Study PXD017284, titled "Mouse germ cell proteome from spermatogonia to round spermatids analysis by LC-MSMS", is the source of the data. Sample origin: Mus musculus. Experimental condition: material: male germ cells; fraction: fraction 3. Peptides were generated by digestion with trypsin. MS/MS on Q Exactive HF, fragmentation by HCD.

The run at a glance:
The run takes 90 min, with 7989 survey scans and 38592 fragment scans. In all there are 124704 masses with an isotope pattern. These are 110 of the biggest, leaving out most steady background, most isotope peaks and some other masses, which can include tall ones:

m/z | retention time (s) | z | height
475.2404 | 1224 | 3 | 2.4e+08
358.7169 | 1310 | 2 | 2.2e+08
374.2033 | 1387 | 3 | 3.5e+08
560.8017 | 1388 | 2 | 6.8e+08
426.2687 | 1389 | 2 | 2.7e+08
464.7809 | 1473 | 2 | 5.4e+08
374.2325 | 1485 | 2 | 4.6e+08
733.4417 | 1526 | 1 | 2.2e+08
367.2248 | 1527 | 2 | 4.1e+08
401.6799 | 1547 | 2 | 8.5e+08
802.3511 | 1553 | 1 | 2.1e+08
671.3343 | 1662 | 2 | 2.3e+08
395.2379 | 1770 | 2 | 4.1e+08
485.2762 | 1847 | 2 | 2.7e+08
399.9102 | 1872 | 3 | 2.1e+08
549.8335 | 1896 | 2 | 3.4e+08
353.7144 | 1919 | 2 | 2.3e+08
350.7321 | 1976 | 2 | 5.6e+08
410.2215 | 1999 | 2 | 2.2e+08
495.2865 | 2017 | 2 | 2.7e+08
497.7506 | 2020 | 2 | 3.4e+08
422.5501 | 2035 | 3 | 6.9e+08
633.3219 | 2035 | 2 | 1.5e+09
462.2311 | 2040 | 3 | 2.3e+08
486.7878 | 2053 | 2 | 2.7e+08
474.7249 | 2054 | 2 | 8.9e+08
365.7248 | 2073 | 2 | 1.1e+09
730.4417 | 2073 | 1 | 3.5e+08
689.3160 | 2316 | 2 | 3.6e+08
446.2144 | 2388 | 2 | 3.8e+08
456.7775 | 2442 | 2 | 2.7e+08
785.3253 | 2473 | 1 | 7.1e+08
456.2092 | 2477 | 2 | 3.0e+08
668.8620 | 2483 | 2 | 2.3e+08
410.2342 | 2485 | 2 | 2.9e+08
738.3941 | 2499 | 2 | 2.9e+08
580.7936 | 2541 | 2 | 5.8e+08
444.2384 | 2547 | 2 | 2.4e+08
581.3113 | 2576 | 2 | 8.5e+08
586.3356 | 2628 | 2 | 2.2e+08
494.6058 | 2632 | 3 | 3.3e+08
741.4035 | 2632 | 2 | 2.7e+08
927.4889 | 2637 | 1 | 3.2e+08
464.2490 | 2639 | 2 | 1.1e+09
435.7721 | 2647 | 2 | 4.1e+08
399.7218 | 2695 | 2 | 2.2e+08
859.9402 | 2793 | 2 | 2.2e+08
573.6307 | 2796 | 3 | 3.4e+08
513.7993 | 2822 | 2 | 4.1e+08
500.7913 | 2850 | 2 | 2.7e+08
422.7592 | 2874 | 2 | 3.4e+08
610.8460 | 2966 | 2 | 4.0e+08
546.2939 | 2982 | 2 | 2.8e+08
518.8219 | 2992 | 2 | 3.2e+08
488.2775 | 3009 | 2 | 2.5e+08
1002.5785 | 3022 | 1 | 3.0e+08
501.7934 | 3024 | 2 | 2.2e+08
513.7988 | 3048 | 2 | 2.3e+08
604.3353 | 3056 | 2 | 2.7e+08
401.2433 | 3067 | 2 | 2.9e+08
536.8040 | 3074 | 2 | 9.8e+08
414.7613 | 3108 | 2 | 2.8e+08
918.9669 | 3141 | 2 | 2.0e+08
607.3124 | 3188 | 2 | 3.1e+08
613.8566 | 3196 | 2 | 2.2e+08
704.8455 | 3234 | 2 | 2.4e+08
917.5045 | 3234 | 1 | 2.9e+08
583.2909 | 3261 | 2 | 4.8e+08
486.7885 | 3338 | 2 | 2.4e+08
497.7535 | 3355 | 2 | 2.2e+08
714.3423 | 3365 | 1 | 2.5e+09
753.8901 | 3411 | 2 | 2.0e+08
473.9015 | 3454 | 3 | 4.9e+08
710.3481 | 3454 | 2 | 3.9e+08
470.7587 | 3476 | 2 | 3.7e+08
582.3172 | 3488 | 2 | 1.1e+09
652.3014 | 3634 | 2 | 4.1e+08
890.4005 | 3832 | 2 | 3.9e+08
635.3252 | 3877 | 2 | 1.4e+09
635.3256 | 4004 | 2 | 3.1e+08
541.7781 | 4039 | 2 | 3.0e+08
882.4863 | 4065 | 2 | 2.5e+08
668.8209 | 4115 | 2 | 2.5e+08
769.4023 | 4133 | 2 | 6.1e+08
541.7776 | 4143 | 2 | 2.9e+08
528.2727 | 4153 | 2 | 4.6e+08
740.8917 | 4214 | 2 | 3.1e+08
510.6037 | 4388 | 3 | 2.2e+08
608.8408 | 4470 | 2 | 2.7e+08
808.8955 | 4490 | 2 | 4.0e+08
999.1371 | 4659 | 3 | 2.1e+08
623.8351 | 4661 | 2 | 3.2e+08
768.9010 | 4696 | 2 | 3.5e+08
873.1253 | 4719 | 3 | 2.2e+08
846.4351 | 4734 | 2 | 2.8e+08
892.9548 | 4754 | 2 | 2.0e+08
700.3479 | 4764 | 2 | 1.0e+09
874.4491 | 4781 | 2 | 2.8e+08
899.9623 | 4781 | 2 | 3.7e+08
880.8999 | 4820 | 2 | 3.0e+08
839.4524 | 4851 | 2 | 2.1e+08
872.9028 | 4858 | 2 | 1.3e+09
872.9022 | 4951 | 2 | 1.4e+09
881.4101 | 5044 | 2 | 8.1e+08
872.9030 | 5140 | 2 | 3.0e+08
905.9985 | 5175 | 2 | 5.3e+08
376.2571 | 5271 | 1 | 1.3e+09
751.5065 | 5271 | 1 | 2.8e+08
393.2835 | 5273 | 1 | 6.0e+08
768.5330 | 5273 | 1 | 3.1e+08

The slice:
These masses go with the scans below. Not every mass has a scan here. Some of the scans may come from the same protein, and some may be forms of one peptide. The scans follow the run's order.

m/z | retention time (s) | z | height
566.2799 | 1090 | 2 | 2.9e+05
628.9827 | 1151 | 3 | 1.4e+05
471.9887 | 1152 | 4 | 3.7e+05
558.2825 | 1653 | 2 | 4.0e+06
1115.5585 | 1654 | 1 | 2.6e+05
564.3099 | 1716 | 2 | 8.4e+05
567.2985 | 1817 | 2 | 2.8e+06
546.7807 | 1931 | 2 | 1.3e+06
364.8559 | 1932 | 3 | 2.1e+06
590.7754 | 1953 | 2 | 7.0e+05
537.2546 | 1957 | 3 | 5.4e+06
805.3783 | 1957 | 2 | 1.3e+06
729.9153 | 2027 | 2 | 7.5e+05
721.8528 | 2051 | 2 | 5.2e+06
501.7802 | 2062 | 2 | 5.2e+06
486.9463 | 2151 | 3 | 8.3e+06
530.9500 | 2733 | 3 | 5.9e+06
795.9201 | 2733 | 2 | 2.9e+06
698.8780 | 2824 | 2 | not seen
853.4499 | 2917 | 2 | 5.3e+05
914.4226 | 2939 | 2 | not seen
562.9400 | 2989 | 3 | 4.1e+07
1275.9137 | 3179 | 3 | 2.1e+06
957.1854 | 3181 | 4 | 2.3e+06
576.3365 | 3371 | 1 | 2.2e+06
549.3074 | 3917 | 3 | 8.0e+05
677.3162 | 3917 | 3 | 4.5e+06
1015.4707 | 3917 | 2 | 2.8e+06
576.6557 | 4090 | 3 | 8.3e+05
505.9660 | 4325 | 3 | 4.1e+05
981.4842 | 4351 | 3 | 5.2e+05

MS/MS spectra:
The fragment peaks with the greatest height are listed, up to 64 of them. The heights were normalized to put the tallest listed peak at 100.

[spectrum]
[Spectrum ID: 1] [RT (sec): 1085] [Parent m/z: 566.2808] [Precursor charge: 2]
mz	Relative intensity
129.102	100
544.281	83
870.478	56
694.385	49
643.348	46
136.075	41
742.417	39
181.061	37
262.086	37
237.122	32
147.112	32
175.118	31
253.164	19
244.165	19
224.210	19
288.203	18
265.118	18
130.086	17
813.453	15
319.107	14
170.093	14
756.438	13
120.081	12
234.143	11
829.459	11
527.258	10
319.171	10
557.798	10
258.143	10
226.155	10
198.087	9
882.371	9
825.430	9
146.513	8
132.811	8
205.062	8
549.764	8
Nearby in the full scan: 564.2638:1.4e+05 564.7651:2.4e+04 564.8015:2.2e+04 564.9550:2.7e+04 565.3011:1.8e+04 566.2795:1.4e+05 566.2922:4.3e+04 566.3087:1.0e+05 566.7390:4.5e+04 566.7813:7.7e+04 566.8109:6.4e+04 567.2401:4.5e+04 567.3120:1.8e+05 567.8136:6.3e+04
Fragment assignments:
175.118: y(1)
319.171: y(3)
544.281: y(5)
643.348: y(6)
742.417: y(7)
813.453: y(8)
870.478: y(9)
262.086: b(2)
319.107: b(3)
527.258: y(5)-NH3
198.087: b(2)-CH4SO
Best match: NM[+15.9949]GAVVPQGSR, probability 0.99
Source protein: Cleavage stimulation factor subunit 2 (Cstf2, Q8BIQ5)

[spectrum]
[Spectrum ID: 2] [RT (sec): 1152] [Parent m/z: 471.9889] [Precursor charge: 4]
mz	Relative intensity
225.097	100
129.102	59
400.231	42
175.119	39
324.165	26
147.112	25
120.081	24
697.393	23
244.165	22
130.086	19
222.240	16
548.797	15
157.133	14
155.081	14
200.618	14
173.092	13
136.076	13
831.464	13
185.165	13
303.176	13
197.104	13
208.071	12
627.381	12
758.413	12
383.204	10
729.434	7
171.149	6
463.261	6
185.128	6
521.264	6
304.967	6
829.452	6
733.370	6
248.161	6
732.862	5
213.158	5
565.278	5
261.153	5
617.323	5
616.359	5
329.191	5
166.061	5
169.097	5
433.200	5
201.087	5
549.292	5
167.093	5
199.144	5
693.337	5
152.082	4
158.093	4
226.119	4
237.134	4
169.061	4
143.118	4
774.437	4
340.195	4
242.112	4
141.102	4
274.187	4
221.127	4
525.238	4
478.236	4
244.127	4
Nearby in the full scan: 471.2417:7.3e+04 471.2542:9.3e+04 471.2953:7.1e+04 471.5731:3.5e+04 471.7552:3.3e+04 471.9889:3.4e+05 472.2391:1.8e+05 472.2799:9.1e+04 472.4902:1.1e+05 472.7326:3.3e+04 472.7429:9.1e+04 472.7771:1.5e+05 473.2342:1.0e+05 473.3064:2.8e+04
Fragment assignments:
175.119: y(1)
303.176: y(3)
400.231: y(4)
200.618: y(4)^2
697.393: y(7)
548.797: y(11)^2
617.323: y(12)^2
732.862: y(15)^2
521.264: y(16)^3
225.097: b(2)
324.165: b(3)
478.236: b(5)
565.278: b(6)
158.093: y(1)-NH3
383.204: y(4)-NH3
340.195: y(7)-H2O^2
197.104: a(2)
141.102: internal PA-CO
155.081: internal PG
169.097: internal PA
226.119: internal PAG
237.134: internal HV
242.112: internal PGS
733.370: y(15)^2+i
Best match: SHVPGSSHAGRDPSIPAGR, probability 0.99
Source protein: Predicted gene 6492 (Gm6492, A0ABA7IXC2)

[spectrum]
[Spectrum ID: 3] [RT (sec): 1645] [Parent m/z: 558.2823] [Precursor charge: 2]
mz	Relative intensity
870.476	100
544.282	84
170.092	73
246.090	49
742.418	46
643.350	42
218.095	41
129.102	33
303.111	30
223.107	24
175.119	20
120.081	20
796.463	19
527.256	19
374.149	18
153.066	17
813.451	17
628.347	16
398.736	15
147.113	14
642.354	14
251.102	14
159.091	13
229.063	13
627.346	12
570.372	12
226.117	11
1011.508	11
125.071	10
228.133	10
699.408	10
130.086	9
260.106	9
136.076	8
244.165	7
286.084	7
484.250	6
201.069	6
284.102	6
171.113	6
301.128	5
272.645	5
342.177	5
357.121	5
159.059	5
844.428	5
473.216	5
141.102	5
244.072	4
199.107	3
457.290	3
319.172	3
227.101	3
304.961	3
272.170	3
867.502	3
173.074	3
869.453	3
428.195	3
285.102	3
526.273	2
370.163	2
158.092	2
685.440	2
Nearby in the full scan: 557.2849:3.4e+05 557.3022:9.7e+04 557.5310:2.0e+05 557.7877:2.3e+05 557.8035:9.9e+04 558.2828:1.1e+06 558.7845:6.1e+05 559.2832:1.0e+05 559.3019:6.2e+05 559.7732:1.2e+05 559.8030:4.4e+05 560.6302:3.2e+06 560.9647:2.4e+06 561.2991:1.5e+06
Relative to scan 1, this peptide measures about 16.00 Da lighter. The peaks in common include scan 1's y(1), y(3), y(5), y(6), y(7), y(8) and y(9). Shifted by that mass: that scan's b(2) to 246.090, b(3) to 303.111.
Fragment assignments:
175.119: y(1)
319.172: y(3)
544.282: y(5)
272.645: y(5)^2
643.350: y(6)
742.418: y(7)
813.451: y(8)
870.476: y(9)
246.090: b(2)
303.111: b(3)
374.149: b(4)
473.216: b(5)
158.092: y(1)-NH3
526.273: y(5)-H2O
527.256: y(5)-NH3
229.063: b(2)-NH3
285.102: b(3)-H2O
286.084: b(3)-NH3
357.121: b(4)-NH3
218.095: a(2)
171.113: internal AV
226.117: internal PQ
228.133: internal GAV
260.106: internal MGA
Best match: NMGAVVPQGSR, probability 0.99
Source protein: Cleavage stimulation factor subunit 2 (Cstf2, Q8BIQ5)

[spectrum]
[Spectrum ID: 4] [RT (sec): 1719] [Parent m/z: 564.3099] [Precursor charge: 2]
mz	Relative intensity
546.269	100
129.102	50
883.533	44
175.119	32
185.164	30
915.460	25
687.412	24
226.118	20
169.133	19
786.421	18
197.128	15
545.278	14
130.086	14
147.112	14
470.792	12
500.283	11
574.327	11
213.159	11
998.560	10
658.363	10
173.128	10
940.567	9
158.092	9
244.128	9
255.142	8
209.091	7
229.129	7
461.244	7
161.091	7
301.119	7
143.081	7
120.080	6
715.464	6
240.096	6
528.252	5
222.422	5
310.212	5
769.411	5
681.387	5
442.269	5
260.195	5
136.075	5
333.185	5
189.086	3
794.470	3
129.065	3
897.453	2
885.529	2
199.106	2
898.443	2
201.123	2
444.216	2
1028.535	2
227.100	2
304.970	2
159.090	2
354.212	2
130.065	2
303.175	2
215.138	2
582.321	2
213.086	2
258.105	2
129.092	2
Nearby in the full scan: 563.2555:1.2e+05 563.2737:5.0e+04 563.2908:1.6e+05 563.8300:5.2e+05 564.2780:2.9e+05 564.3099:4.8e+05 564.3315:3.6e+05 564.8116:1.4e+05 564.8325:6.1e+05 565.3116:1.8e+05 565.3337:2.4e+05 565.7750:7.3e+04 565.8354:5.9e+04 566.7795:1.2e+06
Fragment assignments:
175.119: y(1)
303.175: y(2)
545.278: y(4)
658.363: y(5)
786.421: y(6)
915.460: y(7)
1028.535: y(8)
213.159: b(2)
158.092: y(1)-NH3
528.252: y(4)-NH3
897.453: y(7)-H2O
898.443: y(7)-NH3
185.164: a(2)
Best match: VLEQLNQQR, probability 0.99
Source protein: Zinc finger and BTB domain-containing protein 17 (Zbtb17, Q60821)
Likely interfering peptide: KDPVLLQGTR (2+), giving b(2) 244.128, y(3) 333.185, y(4) 461.244, y(5) 574.327, y(6) 687.412, b(7) 794.470, y(8) 883.533, y(9) 998.560

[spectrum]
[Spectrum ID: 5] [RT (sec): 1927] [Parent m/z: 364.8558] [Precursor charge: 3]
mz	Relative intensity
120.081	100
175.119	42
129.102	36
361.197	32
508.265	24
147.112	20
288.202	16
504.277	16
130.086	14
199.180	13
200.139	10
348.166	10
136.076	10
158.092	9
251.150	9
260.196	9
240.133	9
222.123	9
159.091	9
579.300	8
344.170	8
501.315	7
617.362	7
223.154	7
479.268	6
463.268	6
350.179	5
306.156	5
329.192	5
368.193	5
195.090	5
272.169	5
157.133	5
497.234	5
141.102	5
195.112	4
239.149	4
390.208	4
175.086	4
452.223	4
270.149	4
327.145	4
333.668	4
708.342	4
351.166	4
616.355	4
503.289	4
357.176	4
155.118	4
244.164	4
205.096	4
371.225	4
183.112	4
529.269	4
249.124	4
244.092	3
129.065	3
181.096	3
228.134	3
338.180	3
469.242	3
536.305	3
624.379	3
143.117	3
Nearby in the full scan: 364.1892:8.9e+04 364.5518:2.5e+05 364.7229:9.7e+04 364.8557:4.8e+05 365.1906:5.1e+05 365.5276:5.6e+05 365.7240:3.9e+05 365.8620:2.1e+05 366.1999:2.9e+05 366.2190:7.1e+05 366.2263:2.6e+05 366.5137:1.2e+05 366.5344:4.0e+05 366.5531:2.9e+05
Fragment assignments:
175.119: y(1)
361.197: y(2)
508.265: y(3)
579.300: y(4)
708.342: y(5)
158.092: y(1)-NH3
344.170: y(2)-NH3
239.149: b(2)-H2O
240.133: b(2)-NH3
120.081: b(2)-H2O^2
368.193: b(3)-NH3
497.234: b(4)-NH3
249.124: b(4)-NH3^2
159.091: imm(W)
Best match: QKQEAFWR, probability 0.99
Source protein: Arginine/serine-rich protein PNISR (Pnisr, A2AJT4)

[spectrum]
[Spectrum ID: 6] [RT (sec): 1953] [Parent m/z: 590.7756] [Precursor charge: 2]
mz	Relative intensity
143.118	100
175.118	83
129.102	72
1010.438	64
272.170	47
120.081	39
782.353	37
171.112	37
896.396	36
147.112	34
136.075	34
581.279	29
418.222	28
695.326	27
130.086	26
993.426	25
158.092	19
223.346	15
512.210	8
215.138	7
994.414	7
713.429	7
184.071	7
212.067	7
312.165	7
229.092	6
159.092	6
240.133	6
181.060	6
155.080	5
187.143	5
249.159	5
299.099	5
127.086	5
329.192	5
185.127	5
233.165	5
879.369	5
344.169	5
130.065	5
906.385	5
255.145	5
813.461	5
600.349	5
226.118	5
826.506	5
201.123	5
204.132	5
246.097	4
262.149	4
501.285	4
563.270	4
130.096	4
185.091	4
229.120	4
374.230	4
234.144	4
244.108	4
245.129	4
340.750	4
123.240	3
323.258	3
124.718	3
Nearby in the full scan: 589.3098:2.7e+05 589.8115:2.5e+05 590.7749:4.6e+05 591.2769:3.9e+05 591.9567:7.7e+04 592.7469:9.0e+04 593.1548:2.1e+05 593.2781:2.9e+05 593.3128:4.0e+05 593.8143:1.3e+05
Fragment assignments:
175.118: y(1)
418.222: y(3)
581.279: y(4)
695.326: y(5)
782.353: y(6)
896.396: y(7)
1010.438: y(8)
171.112: b(2)
158.092: y(1)-NH3
344.169: y(2)-NH3
563.270: y(4)-H2O
879.369: y(7)-NH3
993.426: y(8)-NH3
143.118: a(2)
229.092: internal NN
244.108: internal GW
136.075: imm(Y)
159.092: imm(W)
Best match: AVNNSNYGWR, probability 0.99
Source protein: THO complex subunit 1 (Thoc1, Q8R3N6)

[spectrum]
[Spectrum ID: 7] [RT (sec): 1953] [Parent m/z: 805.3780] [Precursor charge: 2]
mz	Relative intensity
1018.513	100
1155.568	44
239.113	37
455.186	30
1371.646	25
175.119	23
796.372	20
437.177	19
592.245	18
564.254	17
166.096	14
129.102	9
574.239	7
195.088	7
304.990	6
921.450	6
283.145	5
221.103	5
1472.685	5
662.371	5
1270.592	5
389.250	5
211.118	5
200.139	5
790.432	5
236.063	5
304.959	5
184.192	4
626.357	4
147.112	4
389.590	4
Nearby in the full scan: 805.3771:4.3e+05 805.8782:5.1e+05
Fragment assignments:
175.119: y(1)
389.250: y(3)
662.371: y(5)
790.432: y(6)
921.450: y(7)
1018.513: y(8)
1155.568: y(9)
1270.592: y(10)
1371.646: y(11)
1472.685: y(12)
239.113: b(2)
455.186: b(4)
592.245: b(5)
221.103: b(2)-H2O
437.177: b(4)-H2O
574.239: b(5)-H2O
211.118: a(2)
564.254: a(5)
796.372: prec-H2O^2
Best match: HTTDHPMQC[+57.0215]ILTR, probability 0.99
Source protein: E3 ubiquitin-protein ligase KCMF1 (Kcmf1, Q80UY2)

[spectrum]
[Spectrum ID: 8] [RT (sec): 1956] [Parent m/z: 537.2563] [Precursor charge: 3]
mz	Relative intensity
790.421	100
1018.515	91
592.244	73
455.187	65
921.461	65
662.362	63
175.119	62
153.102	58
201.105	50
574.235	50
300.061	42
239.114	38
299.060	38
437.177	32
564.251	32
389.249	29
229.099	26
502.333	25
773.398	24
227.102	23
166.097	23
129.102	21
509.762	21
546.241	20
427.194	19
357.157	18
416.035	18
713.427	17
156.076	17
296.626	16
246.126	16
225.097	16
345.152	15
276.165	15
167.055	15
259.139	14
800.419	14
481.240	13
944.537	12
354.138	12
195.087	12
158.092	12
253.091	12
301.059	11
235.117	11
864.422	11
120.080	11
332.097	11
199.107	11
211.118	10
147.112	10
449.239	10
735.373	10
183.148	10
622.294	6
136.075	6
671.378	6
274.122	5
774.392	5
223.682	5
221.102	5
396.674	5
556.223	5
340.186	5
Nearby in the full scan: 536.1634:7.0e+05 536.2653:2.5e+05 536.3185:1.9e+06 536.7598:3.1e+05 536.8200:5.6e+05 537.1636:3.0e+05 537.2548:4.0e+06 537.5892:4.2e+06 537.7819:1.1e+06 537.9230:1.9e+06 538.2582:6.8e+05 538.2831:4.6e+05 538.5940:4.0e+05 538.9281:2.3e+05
Same neutral mass as scan 7, at another charge and at about the same time. Recurring here: that scan's b(4), b(5), y(1), y(3), y(5), y(6), y(7) and y(8).
Fragment assignments:
175.119: y(1)
276.165: y(2)
389.249: y(3)
502.333: y(4)
662.362: y(5)
790.421: y(6)
921.461: y(7)
1018.515: y(8)
509.762: y(8)^2
239.114: b(2)
455.187: b(4)
592.244: b(5)
296.626: b(5)^2
345.152: b(6)^2
158.092: y(1)-NH3
259.139: y(2)-NH3
773.398: y(6)-NH3
221.102: b(2)-H2O
437.177: b(4)-H2O
574.235: b(5)-H2O
211.118: a(2)
427.194: a(4)
564.251: a(5)
201.105: internal PM-CO
225.097: internal DH-CO
229.099: internal PM
235.117: internal HP
246.126: internal C[+57.0215]I-CO
253.091: internal DH
274.122: internal C[+57.0215]I
354.138: internal TDH
357.157: internal PMQ
Best match: HTTDHPMQC[+57.0215]ILTR, probability 0.99
Source protein: E3 ubiquitin-protein ligase KCMF1 (Kcmf1, Q80UY2)

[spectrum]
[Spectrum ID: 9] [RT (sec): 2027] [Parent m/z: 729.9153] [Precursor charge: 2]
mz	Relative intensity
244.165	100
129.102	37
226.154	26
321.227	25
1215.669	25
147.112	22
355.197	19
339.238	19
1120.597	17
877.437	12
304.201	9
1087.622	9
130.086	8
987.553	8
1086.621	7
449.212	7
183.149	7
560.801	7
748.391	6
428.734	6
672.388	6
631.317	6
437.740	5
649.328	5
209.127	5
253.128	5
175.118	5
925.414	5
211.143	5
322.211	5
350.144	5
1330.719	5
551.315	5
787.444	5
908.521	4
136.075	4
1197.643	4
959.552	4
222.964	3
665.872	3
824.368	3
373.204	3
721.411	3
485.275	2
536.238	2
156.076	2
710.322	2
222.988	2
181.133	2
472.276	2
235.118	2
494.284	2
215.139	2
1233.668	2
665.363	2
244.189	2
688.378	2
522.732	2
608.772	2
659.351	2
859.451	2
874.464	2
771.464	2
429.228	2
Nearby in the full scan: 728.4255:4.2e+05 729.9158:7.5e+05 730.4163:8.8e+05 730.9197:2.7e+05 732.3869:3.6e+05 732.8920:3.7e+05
Fragment assignments:
147.112: y(1)
244.165: y(2)
373.204: y(3)
472.276: y(4)
672.388: y(6)
771.464: y(7)
908.521: y(8)
1120.597: y(10)
560.801: y(10)^2
1233.668: y(11)
1330.719: y(12)
665.872: y(12)^2
226.154: b(2)
339.238: b(3)
551.315: b(5)
688.378: b(6)
787.444: b(7)
874.464: b(8)
437.740: b(8)^2
987.553: b(9)
494.284: b(9)^2
1086.621: b(10)
1215.669: b(11)
129.102: y(1)-H2O
130.086: y(1)-NH3
355.197: y(3)-H2O
209.127: b(2)-NH3
321.227: b(3)-H2O
322.211: b(3)-NH3
428.734: b(8)-H2O^2
429.228: b(8)-NH3^2
485.275: b(9)-H2O^2
1197.643: b(11)-H2O
721.411: prec-NH3^2
183.149: internal PL-CO
211.143: internal PL
350.144: internal PDH
449.212: internal PDHV
649.328: internal PDHVSI
659.351: internal PLPDHV
1087.622: b(10)+i
Best match: KPLPDHVSIVEPK, probability 0.99
Source protein: Small ribosomal subunit protein uS3 (Rps3, P62908)

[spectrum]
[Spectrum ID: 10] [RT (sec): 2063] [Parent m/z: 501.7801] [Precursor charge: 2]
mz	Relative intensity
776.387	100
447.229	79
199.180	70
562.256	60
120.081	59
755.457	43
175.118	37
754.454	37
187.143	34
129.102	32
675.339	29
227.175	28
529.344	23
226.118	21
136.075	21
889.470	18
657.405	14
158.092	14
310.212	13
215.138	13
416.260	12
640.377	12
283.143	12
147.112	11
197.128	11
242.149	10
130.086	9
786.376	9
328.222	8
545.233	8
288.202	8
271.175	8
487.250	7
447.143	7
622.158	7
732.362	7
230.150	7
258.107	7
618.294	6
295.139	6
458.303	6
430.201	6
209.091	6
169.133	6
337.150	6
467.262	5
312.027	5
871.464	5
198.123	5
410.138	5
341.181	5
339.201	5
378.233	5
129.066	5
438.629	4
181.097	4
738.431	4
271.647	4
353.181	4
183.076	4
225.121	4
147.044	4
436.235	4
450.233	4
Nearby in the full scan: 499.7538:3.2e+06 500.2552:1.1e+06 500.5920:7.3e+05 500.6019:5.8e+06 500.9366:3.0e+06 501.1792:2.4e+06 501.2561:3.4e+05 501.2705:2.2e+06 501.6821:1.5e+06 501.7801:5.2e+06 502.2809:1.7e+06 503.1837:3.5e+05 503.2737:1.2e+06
Fragment assignments:
175.118: y(1)
447.229: y(5)
562.256: y(6)
675.339: y(7)
776.387: y(8)
889.470: y(9)
227.175: b(2)
328.222: b(3)
158.092: y(1)-NH3
430.201: y(5)-NH3
545.233: y(6)-NH3
871.464: y(9)-H2O
436.235: y(9)-H2O^2
310.212: b(3)-H2O
199.180: a(2)
187.143: internal LT-CO
197.128: internal LT-H2O
215.138: internal LT
Best match: ILTIDGGGTR, probability 0.99
Source protein: Calcium-independent phospholipase A2-gamma (Pnpla8, Q8K1N1)
Likely interfering peptide: TKEAGMQPQLQIR (3+), giving b(2) 230.150, y(2) 288.202, y(3) 416.260, b(5) 487.250, y(4) 529.344, y(5) 657.405, y(6) 754.454

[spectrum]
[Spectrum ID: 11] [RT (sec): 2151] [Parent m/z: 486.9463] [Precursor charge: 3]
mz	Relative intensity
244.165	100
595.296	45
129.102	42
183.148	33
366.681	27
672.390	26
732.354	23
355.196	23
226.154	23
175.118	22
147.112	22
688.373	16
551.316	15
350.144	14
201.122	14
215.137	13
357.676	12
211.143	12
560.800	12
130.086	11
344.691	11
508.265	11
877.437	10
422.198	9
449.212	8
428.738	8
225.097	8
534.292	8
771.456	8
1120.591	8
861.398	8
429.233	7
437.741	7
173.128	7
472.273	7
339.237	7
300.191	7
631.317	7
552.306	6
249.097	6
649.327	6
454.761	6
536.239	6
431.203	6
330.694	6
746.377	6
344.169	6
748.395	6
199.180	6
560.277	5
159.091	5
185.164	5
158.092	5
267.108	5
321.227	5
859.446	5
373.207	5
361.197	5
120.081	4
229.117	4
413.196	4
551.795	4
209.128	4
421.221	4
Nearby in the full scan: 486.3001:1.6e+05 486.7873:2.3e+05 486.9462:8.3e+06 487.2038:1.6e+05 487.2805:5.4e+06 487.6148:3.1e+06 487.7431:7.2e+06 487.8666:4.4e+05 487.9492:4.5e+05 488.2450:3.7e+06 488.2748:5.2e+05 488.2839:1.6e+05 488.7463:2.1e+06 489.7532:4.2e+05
Same neutral mass as scan 9, in a different charge state, but 2 min later. Shared peaks include that scan's y(1), y(2), y(3), y(4), y(6), y(7), y(10) and y(10)^2.
Fragment assignments:
147.112: y(1)
244.165: y(2)
373.207: y(3)
472.273: y(4)
672.390: y(6)
771.456: y(7)
454.761: y(8)^2
1120.591: y(10)
560.800: y(10)^2
226.154: b(2)
339.237: b(3)
551.316: b(5)
688.373: b(6)
344.691: b(6)^2
437.741: b(8)^2
129.102: y(1)-H2O
130.086: y(1)-NH3
355.196: y(3)-H2O
551.795: y(10)-H2O^2
209.128: b(2)-NH3
321.227: b(3)-H2O
534.292: b(5)-NH3
428.738: b(8)-H2O^2
173.128: internal SI-CO
183.148: internal PL-CO
201.122: internal SI
211.143: internal PL
229.117: internal VE
300.191: internal VSI
350.144: internal PDH
429.233: internal SIVE
449.212: internal PDHV
560.277: internal PLPDH
649.327: internal PDHVSI
Best match: KPLPDHVSIVEPK, probability 0.99
Source protein: Small ribosomal subunit protein uS3 (Rps3, P62908)
Likely interfering peptide: IEHSFWR (2+), giving y(1) 175.118, y(2) 361.197, y(3) 508.265, y(4) 595.296, y(5) 732.354, y(6) 861.398

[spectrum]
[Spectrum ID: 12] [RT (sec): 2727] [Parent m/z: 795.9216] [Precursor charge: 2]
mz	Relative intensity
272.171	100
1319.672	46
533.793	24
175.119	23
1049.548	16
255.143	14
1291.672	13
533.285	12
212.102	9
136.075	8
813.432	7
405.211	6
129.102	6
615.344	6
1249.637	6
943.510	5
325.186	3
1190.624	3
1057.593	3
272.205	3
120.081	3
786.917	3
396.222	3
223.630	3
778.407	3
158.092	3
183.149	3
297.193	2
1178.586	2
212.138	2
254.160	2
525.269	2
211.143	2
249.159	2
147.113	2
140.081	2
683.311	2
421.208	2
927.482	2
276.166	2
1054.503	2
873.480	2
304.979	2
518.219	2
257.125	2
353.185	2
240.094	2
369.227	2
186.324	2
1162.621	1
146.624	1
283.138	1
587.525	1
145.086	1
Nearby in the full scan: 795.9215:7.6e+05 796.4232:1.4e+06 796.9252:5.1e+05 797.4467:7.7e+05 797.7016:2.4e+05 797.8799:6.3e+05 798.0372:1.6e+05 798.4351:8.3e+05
Fragment assignments:
175.119: y(1)
272.171: y(2)
813.432: y(7)
533.793: y(9)^2
212.102: b(3)
325.186: b(4)
396.222: b(5)
525.269: b(6)
1190.624: b(12)
1319.672: b(13)
158.092: y(1)-NH3
254.160: y(2)-H2O
255.143: y(2)-NH3
1049.548: y(9)-NH3
1178.586: y(10)-NH3
1249.637: y(11)-NH3
297.193: a(4)
1291.672: a(13)
786.917: prec-H2O^2
183.149: internal PL-CO
211.143: internal PL
Best match: GGPLAEPRPLMAEPR, probability 0.99
Source protein: Cleavage stimulation factor subunit 2 (Cstf2, Q8BIQ5)

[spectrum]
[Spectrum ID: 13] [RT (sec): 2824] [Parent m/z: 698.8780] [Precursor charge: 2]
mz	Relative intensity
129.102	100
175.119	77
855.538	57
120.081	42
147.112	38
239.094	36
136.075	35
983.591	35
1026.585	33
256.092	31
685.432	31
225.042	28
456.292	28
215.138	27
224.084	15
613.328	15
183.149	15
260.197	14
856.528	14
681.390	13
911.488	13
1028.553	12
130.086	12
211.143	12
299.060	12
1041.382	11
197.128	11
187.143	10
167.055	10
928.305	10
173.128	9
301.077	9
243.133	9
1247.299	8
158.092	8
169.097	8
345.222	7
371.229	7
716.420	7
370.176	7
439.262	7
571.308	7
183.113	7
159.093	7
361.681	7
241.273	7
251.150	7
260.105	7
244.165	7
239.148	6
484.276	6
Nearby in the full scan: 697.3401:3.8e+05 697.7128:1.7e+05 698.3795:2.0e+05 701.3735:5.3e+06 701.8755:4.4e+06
Fragment assignments: none made
Best match: none found

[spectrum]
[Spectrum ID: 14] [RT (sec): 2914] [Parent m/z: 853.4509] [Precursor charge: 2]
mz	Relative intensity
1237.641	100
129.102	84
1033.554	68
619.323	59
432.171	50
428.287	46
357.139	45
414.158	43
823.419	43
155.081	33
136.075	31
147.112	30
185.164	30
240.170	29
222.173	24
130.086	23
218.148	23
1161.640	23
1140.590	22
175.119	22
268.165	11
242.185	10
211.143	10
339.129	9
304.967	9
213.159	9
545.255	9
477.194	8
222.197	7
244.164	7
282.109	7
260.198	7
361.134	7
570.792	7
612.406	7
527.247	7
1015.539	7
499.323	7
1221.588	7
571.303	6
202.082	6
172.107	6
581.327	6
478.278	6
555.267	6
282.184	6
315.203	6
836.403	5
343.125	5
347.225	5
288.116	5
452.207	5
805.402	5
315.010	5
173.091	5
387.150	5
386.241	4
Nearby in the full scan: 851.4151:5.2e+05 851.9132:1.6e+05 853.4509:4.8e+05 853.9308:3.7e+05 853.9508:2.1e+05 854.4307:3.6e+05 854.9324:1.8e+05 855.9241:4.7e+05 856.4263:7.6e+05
Fragment assignments:
147.112: y(1)
260.198: y(2)
347.225: y(3)
823.419: y(7)
1033.554: y(9)
1161.640: y(10)
581.327: y(10)^2
361.134: b(4)
432.171: b(5)
545.255: b(6)
129.102: y(1)-H2O
130.086: y(1)-NH3
242.185: y(2)-H2O
805.402: y(7)-H2O
1015.539: y(9)-H2O
343.125: b(4)-H2O
414.158: b(5)-H2O
527.247: b(6)-H2O
288.116: internal DTA
477.194: internal PSYE
136.075: imm(Y)
Best match: GSDTAIKPLPSYESLK, probability 0.99
Source protein: Putative RNA polymerase II subunit B1 CTD phosphatase Rpap2 (Rpap2, Q8VC34)

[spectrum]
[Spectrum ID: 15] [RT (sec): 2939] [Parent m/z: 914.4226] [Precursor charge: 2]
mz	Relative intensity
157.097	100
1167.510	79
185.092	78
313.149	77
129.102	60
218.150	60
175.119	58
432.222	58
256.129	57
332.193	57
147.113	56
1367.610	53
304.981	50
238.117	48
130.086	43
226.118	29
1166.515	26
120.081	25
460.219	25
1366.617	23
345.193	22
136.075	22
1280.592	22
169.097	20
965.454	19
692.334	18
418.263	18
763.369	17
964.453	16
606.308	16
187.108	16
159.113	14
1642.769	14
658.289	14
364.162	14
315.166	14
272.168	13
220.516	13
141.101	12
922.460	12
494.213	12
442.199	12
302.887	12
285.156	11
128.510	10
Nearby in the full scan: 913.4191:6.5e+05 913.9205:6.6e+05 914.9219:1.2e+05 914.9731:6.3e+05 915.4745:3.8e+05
Fragment assignments:
147.113: y(1)
218.150: y(2)
332.193: y(3)
692.334: y(6)
763.369: y(7)
964.453: y(9)
1166.515: y(11)
1366.617: y(13)
185.092: b(2)
256.129: b(3)
313.149: b(4)
460.219: b(5)
129.102: y(1)-H2O
130.086: y(1)-NH3
315.166: y(3)-NH3
238.117: b(3)-H2O
157.097: a(2)
285.156: a(4)
432.222: a(5)
141.101: internal PA-CO
169.097: internal PA
226.118: internal PAG
120.081: imm(F)
965.454: y(9)+i
1167.510: y(11)+i
1367.610: y(13)+i
Best match: SPAGFSLSDSNASC[+57.0215]INAK with an M+2 precursor, probability 0.99
Source protein: Nucleolar protein 8 (Nol8, Q3UHX0)

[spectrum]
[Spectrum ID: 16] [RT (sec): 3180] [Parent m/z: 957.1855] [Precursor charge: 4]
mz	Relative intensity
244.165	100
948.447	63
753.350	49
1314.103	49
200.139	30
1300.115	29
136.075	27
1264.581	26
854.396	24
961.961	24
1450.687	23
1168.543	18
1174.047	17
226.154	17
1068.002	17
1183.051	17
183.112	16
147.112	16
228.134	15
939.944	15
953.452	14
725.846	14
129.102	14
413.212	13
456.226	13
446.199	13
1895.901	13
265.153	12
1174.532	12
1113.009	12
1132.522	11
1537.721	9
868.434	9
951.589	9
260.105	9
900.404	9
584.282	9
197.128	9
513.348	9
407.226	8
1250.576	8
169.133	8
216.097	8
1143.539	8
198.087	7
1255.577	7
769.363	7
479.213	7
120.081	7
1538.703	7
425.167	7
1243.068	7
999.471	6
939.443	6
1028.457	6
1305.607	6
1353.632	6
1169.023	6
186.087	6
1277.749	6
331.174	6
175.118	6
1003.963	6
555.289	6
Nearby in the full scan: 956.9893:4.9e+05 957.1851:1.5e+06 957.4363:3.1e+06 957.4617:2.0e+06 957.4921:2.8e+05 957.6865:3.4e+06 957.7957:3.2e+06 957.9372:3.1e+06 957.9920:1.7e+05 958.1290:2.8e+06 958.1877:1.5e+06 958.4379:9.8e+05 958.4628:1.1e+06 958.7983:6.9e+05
Fragment assignments:
147.112: y(1)
413.212: y(3)
753.350: y(6)
854.396: y(7)
1168.543: y(10)
1353.632: y(12)
1450.687: y(13)
725.846: y(13)^2
1537.721: y(14)
769.363: y(14)^2
948.447: y(18)^2
1113.009: y(22)^2
900.404: y(27)^3
228.134: b(2)
555.289: b(5)
868.434: b(9)
999.471: b(10)
1255.577: b(13)
129.102: y(1)-H2O
939.443: y(18)-H2O^2
1003.963: y(19)-NH3^2
407.226: b(4)-NH3
200.139: a(2)
169.133: internal VP-CO
186.087: internal QG
197.128: internal VP
198.087: internal SQ-H2O
216.097: internal SQ
260.105: internal MQ
446.199: internal PGGFS
456.226: internal PVMQ
584.282: internal PVMQGA
120.081: imm(F)
Best match: QVPVMQGAGMQGASMQGGSQPGGFSPGQSQVTPQDHEK, probability 0.90
Source protein: Cleavage stimulation factor subunit 2 (Cstf2, Q8BIQ5)

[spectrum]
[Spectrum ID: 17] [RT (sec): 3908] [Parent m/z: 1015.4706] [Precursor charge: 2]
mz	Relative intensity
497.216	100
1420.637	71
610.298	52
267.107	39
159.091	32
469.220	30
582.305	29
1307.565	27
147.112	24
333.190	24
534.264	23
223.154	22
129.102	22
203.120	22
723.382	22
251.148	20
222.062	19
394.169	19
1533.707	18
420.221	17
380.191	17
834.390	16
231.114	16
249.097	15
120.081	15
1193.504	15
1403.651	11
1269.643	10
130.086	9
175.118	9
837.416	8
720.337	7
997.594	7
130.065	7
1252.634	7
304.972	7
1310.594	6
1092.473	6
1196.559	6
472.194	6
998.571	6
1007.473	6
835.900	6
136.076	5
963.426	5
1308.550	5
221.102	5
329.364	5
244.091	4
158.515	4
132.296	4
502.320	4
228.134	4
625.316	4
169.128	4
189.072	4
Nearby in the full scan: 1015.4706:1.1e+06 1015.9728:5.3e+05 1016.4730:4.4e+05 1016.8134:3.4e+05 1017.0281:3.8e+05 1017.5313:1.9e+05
Fragment assignments:
147.112: y(1)
333.190: y(2)
420.221: y(3)
534.264: y(4)
720.337: y(5)
834.390: y(6)
963.426: y(7)
1092.473: y(8)
1193.504: y(9)
1307.565: y(10)
1420.637: y(11)
1533.707: y(12)
835.900: y(13)^2
231.114: b(2)
497.216: b(4)
610.298: b(5)
723.382: b(6)
837.416: b(7)
1196.559: b(10)
1310.594: b(11)
129.102: y(1)-H2O
130.086: y(1)-NH3
203.120: a(2)
469.220: a(4)
582.305: a(5)
223.154: internal HI-CO
228.134: internal LN
244.091: internal EN
249.097: internal EH-H2O
251.148: internal HI
267.107: internal EH
380.191: internal EHI
159.091: imm(W)
Best match: MVEHILNTEENWNSWK, probability 0.99
Source protein: THO complex subunit 1 (Thoc1, Q8R3N6)

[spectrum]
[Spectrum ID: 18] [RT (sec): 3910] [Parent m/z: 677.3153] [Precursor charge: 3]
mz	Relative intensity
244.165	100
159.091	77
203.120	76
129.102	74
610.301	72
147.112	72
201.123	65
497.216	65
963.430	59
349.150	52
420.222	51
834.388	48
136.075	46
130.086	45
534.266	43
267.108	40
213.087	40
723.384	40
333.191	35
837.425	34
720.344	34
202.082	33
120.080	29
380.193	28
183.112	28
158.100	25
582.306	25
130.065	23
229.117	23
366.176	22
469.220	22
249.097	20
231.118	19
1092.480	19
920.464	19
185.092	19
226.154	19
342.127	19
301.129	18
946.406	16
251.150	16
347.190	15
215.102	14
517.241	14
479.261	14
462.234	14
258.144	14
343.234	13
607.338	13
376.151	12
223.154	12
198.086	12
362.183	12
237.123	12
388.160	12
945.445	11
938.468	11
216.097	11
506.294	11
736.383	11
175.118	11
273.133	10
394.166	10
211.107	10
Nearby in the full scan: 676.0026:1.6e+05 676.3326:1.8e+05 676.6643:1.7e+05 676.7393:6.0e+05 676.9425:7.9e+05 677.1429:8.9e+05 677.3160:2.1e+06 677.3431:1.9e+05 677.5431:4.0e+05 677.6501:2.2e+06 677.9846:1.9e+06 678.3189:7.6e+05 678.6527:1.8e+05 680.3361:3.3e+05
Same neutral mass as scan 17, at another charge and at about the same time. Shared peaks include that scan's y(1), y(2), y(3), y(4), y(5), y(6), y(7) and y(8).
Fragment assignments:
147.112: y(1)
333.191: y(2)
420.222: y(3)
534.266: y(4)
720.344: y(5)
834.388: y(6)
963.430: y(7)
1092.480: y(8)
231.118: b(2)
497.216: b(4)
610.301: b(5)
723.384: b(6)
837.425: b(7)
938.468: b(8)
129.102: y(1)-H2O
130.086: y(1)-NH3
517.241: y(4)-NH3
946.406: y(7)-NH3
920.464: b(8)-H2O
203.120: a(2)
469.220: a(4)
582.306: a(5)
198.086: internal NT-H2O
201.123: internal VE-CO
202.082: internal NS
211.107: internal VE-H2O
216.097: internal NT
223.154: internal HI-CO
229.117: internal VE
249.097: internal EH-H2O
251.150: internal HI
267.108: internal EH
273.133: internal NW-CO
301.129: internal NW
362.183: internal EHI-H2O
366.176: internal VEH
380.193: internal EHI
388.160: internal WNS
479.261: internal VEHI
159.091: imm(W)
Best match: MVEHILNTEENWNSWK, probability 0.99
Source protein: THO complex subunit 1 (Thoc1, Q8R3N6)

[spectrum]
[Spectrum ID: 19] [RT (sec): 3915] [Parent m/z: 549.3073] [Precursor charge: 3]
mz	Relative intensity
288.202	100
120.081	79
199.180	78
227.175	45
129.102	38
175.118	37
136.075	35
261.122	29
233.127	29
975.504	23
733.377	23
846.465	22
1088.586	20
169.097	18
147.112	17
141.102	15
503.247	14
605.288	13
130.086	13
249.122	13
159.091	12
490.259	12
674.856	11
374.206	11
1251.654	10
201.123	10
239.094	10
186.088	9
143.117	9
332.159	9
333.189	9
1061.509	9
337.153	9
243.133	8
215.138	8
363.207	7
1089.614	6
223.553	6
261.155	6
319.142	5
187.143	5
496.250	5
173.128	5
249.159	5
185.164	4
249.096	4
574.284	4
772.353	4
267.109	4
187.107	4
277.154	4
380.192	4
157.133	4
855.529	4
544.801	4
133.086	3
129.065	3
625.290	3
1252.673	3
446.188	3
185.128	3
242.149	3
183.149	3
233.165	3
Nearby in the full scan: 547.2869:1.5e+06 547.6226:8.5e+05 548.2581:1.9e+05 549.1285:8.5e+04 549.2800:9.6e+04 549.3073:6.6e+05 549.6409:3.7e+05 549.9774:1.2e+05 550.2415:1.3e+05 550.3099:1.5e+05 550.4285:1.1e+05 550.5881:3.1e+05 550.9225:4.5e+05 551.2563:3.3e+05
Fragment assignments:
175.118: y(1)
288.202: y(2)
490.259: y(4)
605.288: y(5)
733.377: y(6)
846.465: y(7)
975.504: y(8)
1088.586: y(9)
544.801: y(9)^2
1251.654: y(10)
674.856: y(11)^2
227.175: b(2)
199.180: a(2)
141.102: internal AP-CO
157.133: internal LA-CO
169.097: internal AP
185.128: internal LA
215.138: internal LE-CO
233.127: internal PY-CO
243.133: internal LE
249.159: internal YL-CO
261.122: internal PY
277.154: internal YL
332.159: internal APY
374.206: internal PYL
446.188: internal KDSD
503.247: internal PYLE
136.075: imm(Y)
Best match: ILAPYLEIKDSDIR, probability 0.99
Source protein: THO complex subunit 1 (Thoc1, Q8R3N6)

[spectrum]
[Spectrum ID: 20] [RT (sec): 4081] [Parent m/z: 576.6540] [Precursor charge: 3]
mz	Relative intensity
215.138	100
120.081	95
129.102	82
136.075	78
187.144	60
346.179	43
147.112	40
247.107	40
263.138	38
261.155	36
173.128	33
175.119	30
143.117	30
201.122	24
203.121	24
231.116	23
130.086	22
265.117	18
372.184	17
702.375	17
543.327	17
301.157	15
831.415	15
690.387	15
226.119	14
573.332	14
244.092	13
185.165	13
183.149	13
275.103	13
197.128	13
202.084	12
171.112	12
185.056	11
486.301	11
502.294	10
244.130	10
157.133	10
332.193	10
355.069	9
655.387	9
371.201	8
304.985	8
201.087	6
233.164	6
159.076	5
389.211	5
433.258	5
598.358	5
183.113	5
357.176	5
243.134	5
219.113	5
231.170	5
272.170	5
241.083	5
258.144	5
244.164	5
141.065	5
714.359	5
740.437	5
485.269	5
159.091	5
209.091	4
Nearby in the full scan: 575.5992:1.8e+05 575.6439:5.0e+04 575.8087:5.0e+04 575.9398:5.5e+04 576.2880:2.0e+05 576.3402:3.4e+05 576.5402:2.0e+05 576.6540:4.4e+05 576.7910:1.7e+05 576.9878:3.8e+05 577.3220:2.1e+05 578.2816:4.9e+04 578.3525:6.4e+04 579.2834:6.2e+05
Fragment assignments:
147.112: y(1)
261.155: y(2)
389.211: y(3)
502.294: y(4)
573.332: y(5)
702.375: y(6)
831.415: y(7)
485.269: b(4)
243.134: b(4)^2
598.358: b(5)
129.102: y(1)-H2O
130.086: y(1)-NH3
244.130: y(2)-NH3
371.201: y(3)-H2O
372.184: y(3)-NH3
Best match: LKENLVSLEEALQNK, probability 0.99
Source protein: RB1-inducible coiled-coil protein 1 (Rb1cc1, Q9ESK9)

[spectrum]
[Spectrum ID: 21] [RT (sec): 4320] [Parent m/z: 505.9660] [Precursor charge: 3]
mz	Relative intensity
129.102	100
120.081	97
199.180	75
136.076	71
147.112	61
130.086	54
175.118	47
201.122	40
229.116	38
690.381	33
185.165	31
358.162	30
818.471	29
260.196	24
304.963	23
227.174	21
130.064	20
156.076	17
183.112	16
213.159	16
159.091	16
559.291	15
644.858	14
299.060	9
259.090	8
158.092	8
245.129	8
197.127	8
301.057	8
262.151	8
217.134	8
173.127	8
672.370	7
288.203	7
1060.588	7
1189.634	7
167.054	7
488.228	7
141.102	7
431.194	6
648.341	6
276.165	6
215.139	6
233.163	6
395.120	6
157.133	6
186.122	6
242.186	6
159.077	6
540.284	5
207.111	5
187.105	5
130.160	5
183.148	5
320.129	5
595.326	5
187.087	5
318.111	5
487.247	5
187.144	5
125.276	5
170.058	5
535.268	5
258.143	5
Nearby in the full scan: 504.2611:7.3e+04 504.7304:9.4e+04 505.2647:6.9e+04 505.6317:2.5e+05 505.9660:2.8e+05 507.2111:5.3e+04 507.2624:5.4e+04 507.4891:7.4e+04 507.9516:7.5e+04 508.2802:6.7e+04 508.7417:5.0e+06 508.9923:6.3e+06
Fragment assignments:
147.112: y(1)
260.196: y(2)
187.144: y(3)^2
690.381: y(6)
818.471: y(7)
1060.588: y(9)
1189.634: y(10)
595.326: y(10)^2
644.858: y(11)^2
227.174: b(2)
129.102: y(1)-H2O
130.086: y(1)-NH3
242.186: y(2)-H2O
672.370: y(6)-H2O
199.180: a(2)
318.111: internal GEM
431.194: internal GEML
Best match: LLVEEIKGEMLLK with an M+1 precursor, probability 0.99
Source protein: N-alpha-acetyltransferase 16, NatA auxiliary subunit (Naa16, Q9DBB4)

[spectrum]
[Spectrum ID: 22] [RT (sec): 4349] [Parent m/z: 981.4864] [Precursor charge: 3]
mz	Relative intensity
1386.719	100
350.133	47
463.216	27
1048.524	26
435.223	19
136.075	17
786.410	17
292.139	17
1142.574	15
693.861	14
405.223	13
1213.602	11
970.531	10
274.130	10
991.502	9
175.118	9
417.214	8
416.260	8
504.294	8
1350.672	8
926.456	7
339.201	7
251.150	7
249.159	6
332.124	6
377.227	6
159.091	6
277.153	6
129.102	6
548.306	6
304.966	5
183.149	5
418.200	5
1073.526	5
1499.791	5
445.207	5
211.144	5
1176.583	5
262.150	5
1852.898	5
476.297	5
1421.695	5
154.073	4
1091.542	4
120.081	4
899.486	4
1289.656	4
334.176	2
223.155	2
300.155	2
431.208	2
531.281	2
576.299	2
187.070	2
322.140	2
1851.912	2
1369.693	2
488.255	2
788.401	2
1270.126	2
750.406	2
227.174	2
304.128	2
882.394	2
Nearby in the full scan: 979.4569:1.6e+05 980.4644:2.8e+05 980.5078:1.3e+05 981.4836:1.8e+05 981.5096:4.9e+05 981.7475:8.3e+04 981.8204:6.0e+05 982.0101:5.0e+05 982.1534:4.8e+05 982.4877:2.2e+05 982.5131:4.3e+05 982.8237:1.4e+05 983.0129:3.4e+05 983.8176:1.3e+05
Fragment assignments:
175.118: y(1)
416.260: y(3)
531.281: y(4)
786.410: y(7)
899.486: y(8)
970.531: y(9)
1142.574: y(11)
1213.602: y(12)
1350.672: y(13)
1421.695: y(14)
1851.912: y(17)
926.456: y(17)^2
292.139: b(3)
405.223: b(4)
504.294: b(5)
1091.542: b(11)
274.130: b(3)-H2O
1073.526: b(11)-H2O
377.227: a(4)
476.297: a(5)
300.155: internal N[+0.9840]AI
431.208: internal PFW
120.081: imm(F)
159.091: imm(W)
Best match: GPHLVQSDGTVPFWAHAGN[+0.9840]AIPSADQIR, probability 0.95
Source protein: Protein ERGIC-53 (Lman1, Q9D0F3)

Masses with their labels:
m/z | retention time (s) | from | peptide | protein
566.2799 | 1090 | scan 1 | NM[+15.9949]GAVVPQGSR | Cstf2
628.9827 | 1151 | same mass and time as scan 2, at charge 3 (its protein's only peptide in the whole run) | SHVPGSSHAGRDPSIPAGR | Predicted gene 6492 (A0ABA7IXC2) (rests on one peptide)
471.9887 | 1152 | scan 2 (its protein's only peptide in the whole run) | SHVPGSSHAGRDPSIPAGR | Predicted gene 6492 (A0ABA7IXC2) (rests on one peptide)
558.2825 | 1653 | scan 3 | NMGAVVPQGSR | Cstf2
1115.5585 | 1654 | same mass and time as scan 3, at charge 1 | NMGAVVPQGSR | Cstf2
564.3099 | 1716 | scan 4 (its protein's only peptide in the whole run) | VLEQLNQQR | Zbtb17 (rests on one peptide)
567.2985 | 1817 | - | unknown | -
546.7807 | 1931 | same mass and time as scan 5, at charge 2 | QKQEAFWR | Pnisr
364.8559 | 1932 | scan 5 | QKQEAFWR | Pnisr
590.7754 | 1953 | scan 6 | AVNNSNYGWR | Thoc1
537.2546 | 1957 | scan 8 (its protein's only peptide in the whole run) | HTTDHPMQC[+57.0215]ILTR | Kcmf1 (rests on one peptide)
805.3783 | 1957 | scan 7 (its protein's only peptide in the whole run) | HTTDHPMQC[+57.0215]ILTR | Kcmf1 (rests on one peptide)
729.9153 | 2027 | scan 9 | KPLPDHVSIVEPK | Rps3
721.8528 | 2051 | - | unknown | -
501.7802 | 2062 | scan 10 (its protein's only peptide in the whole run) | ILTIDGGGTR | Pnpla8 (rests on one peptide)
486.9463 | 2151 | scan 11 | KPLPDHVSIVEPK | Rps3
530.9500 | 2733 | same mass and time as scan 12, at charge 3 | GGPLAEPRPLMAEPR | Cstf2
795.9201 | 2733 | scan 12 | GGPLAEPRPLMAEPR | Cstf2
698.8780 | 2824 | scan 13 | unknown | -
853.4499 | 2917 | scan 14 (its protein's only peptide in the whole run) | GSDTAIKPLPSYESLK | Rpap2 (rests on one peptide)
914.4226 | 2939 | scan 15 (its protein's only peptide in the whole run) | SPAGFSLSDSNASC[+57.0215]INAK with an M+2 precursor | Nol8 (rests on one peptide)
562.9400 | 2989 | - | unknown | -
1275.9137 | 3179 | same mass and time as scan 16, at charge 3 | QVPVMQGAGMQGASMQGGSQPGGFSPGQSQVTPQDHEK | Cstf2
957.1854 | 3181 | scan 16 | QVPVMQGAGMQGASMQGGSQPGGFSPGQSQVTPQDHEK | Cstf2
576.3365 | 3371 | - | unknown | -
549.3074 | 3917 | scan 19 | ILAPYLEIKDSDIR | Thoc1
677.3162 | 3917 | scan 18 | MVEHILNTEENWNSWK | Thoc1
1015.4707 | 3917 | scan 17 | MVEHILNTEENWNSWK | Thoc1
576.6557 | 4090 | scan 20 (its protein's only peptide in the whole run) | LKENLVSLEEALQNK | Rb1cc1 (rests on one peptide)
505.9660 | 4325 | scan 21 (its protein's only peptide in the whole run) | LLVEEIKGEMLLK with an M+1 precursor | Naa16 (rests on one peptide)
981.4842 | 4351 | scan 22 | GPHLVQSDGTVPFWAHAGN[+0.9840]AIPSADQIR | Lman1

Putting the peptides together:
- Scans 1, 3, 12 and 16: 3 peptides of Cleavage stimulation factor subunit 2 (Cstf2, Q8BIQ5). These scans cover residues 377-391 and 492-540 of its 580 residues.
- Scans 6, 17, 18 and 19: 3 peptides of THO complex subunit 1 (Thoc1, Q8R3N6). These scans cover residues 377-392, 486-495 and 587-600 of its 657 residues.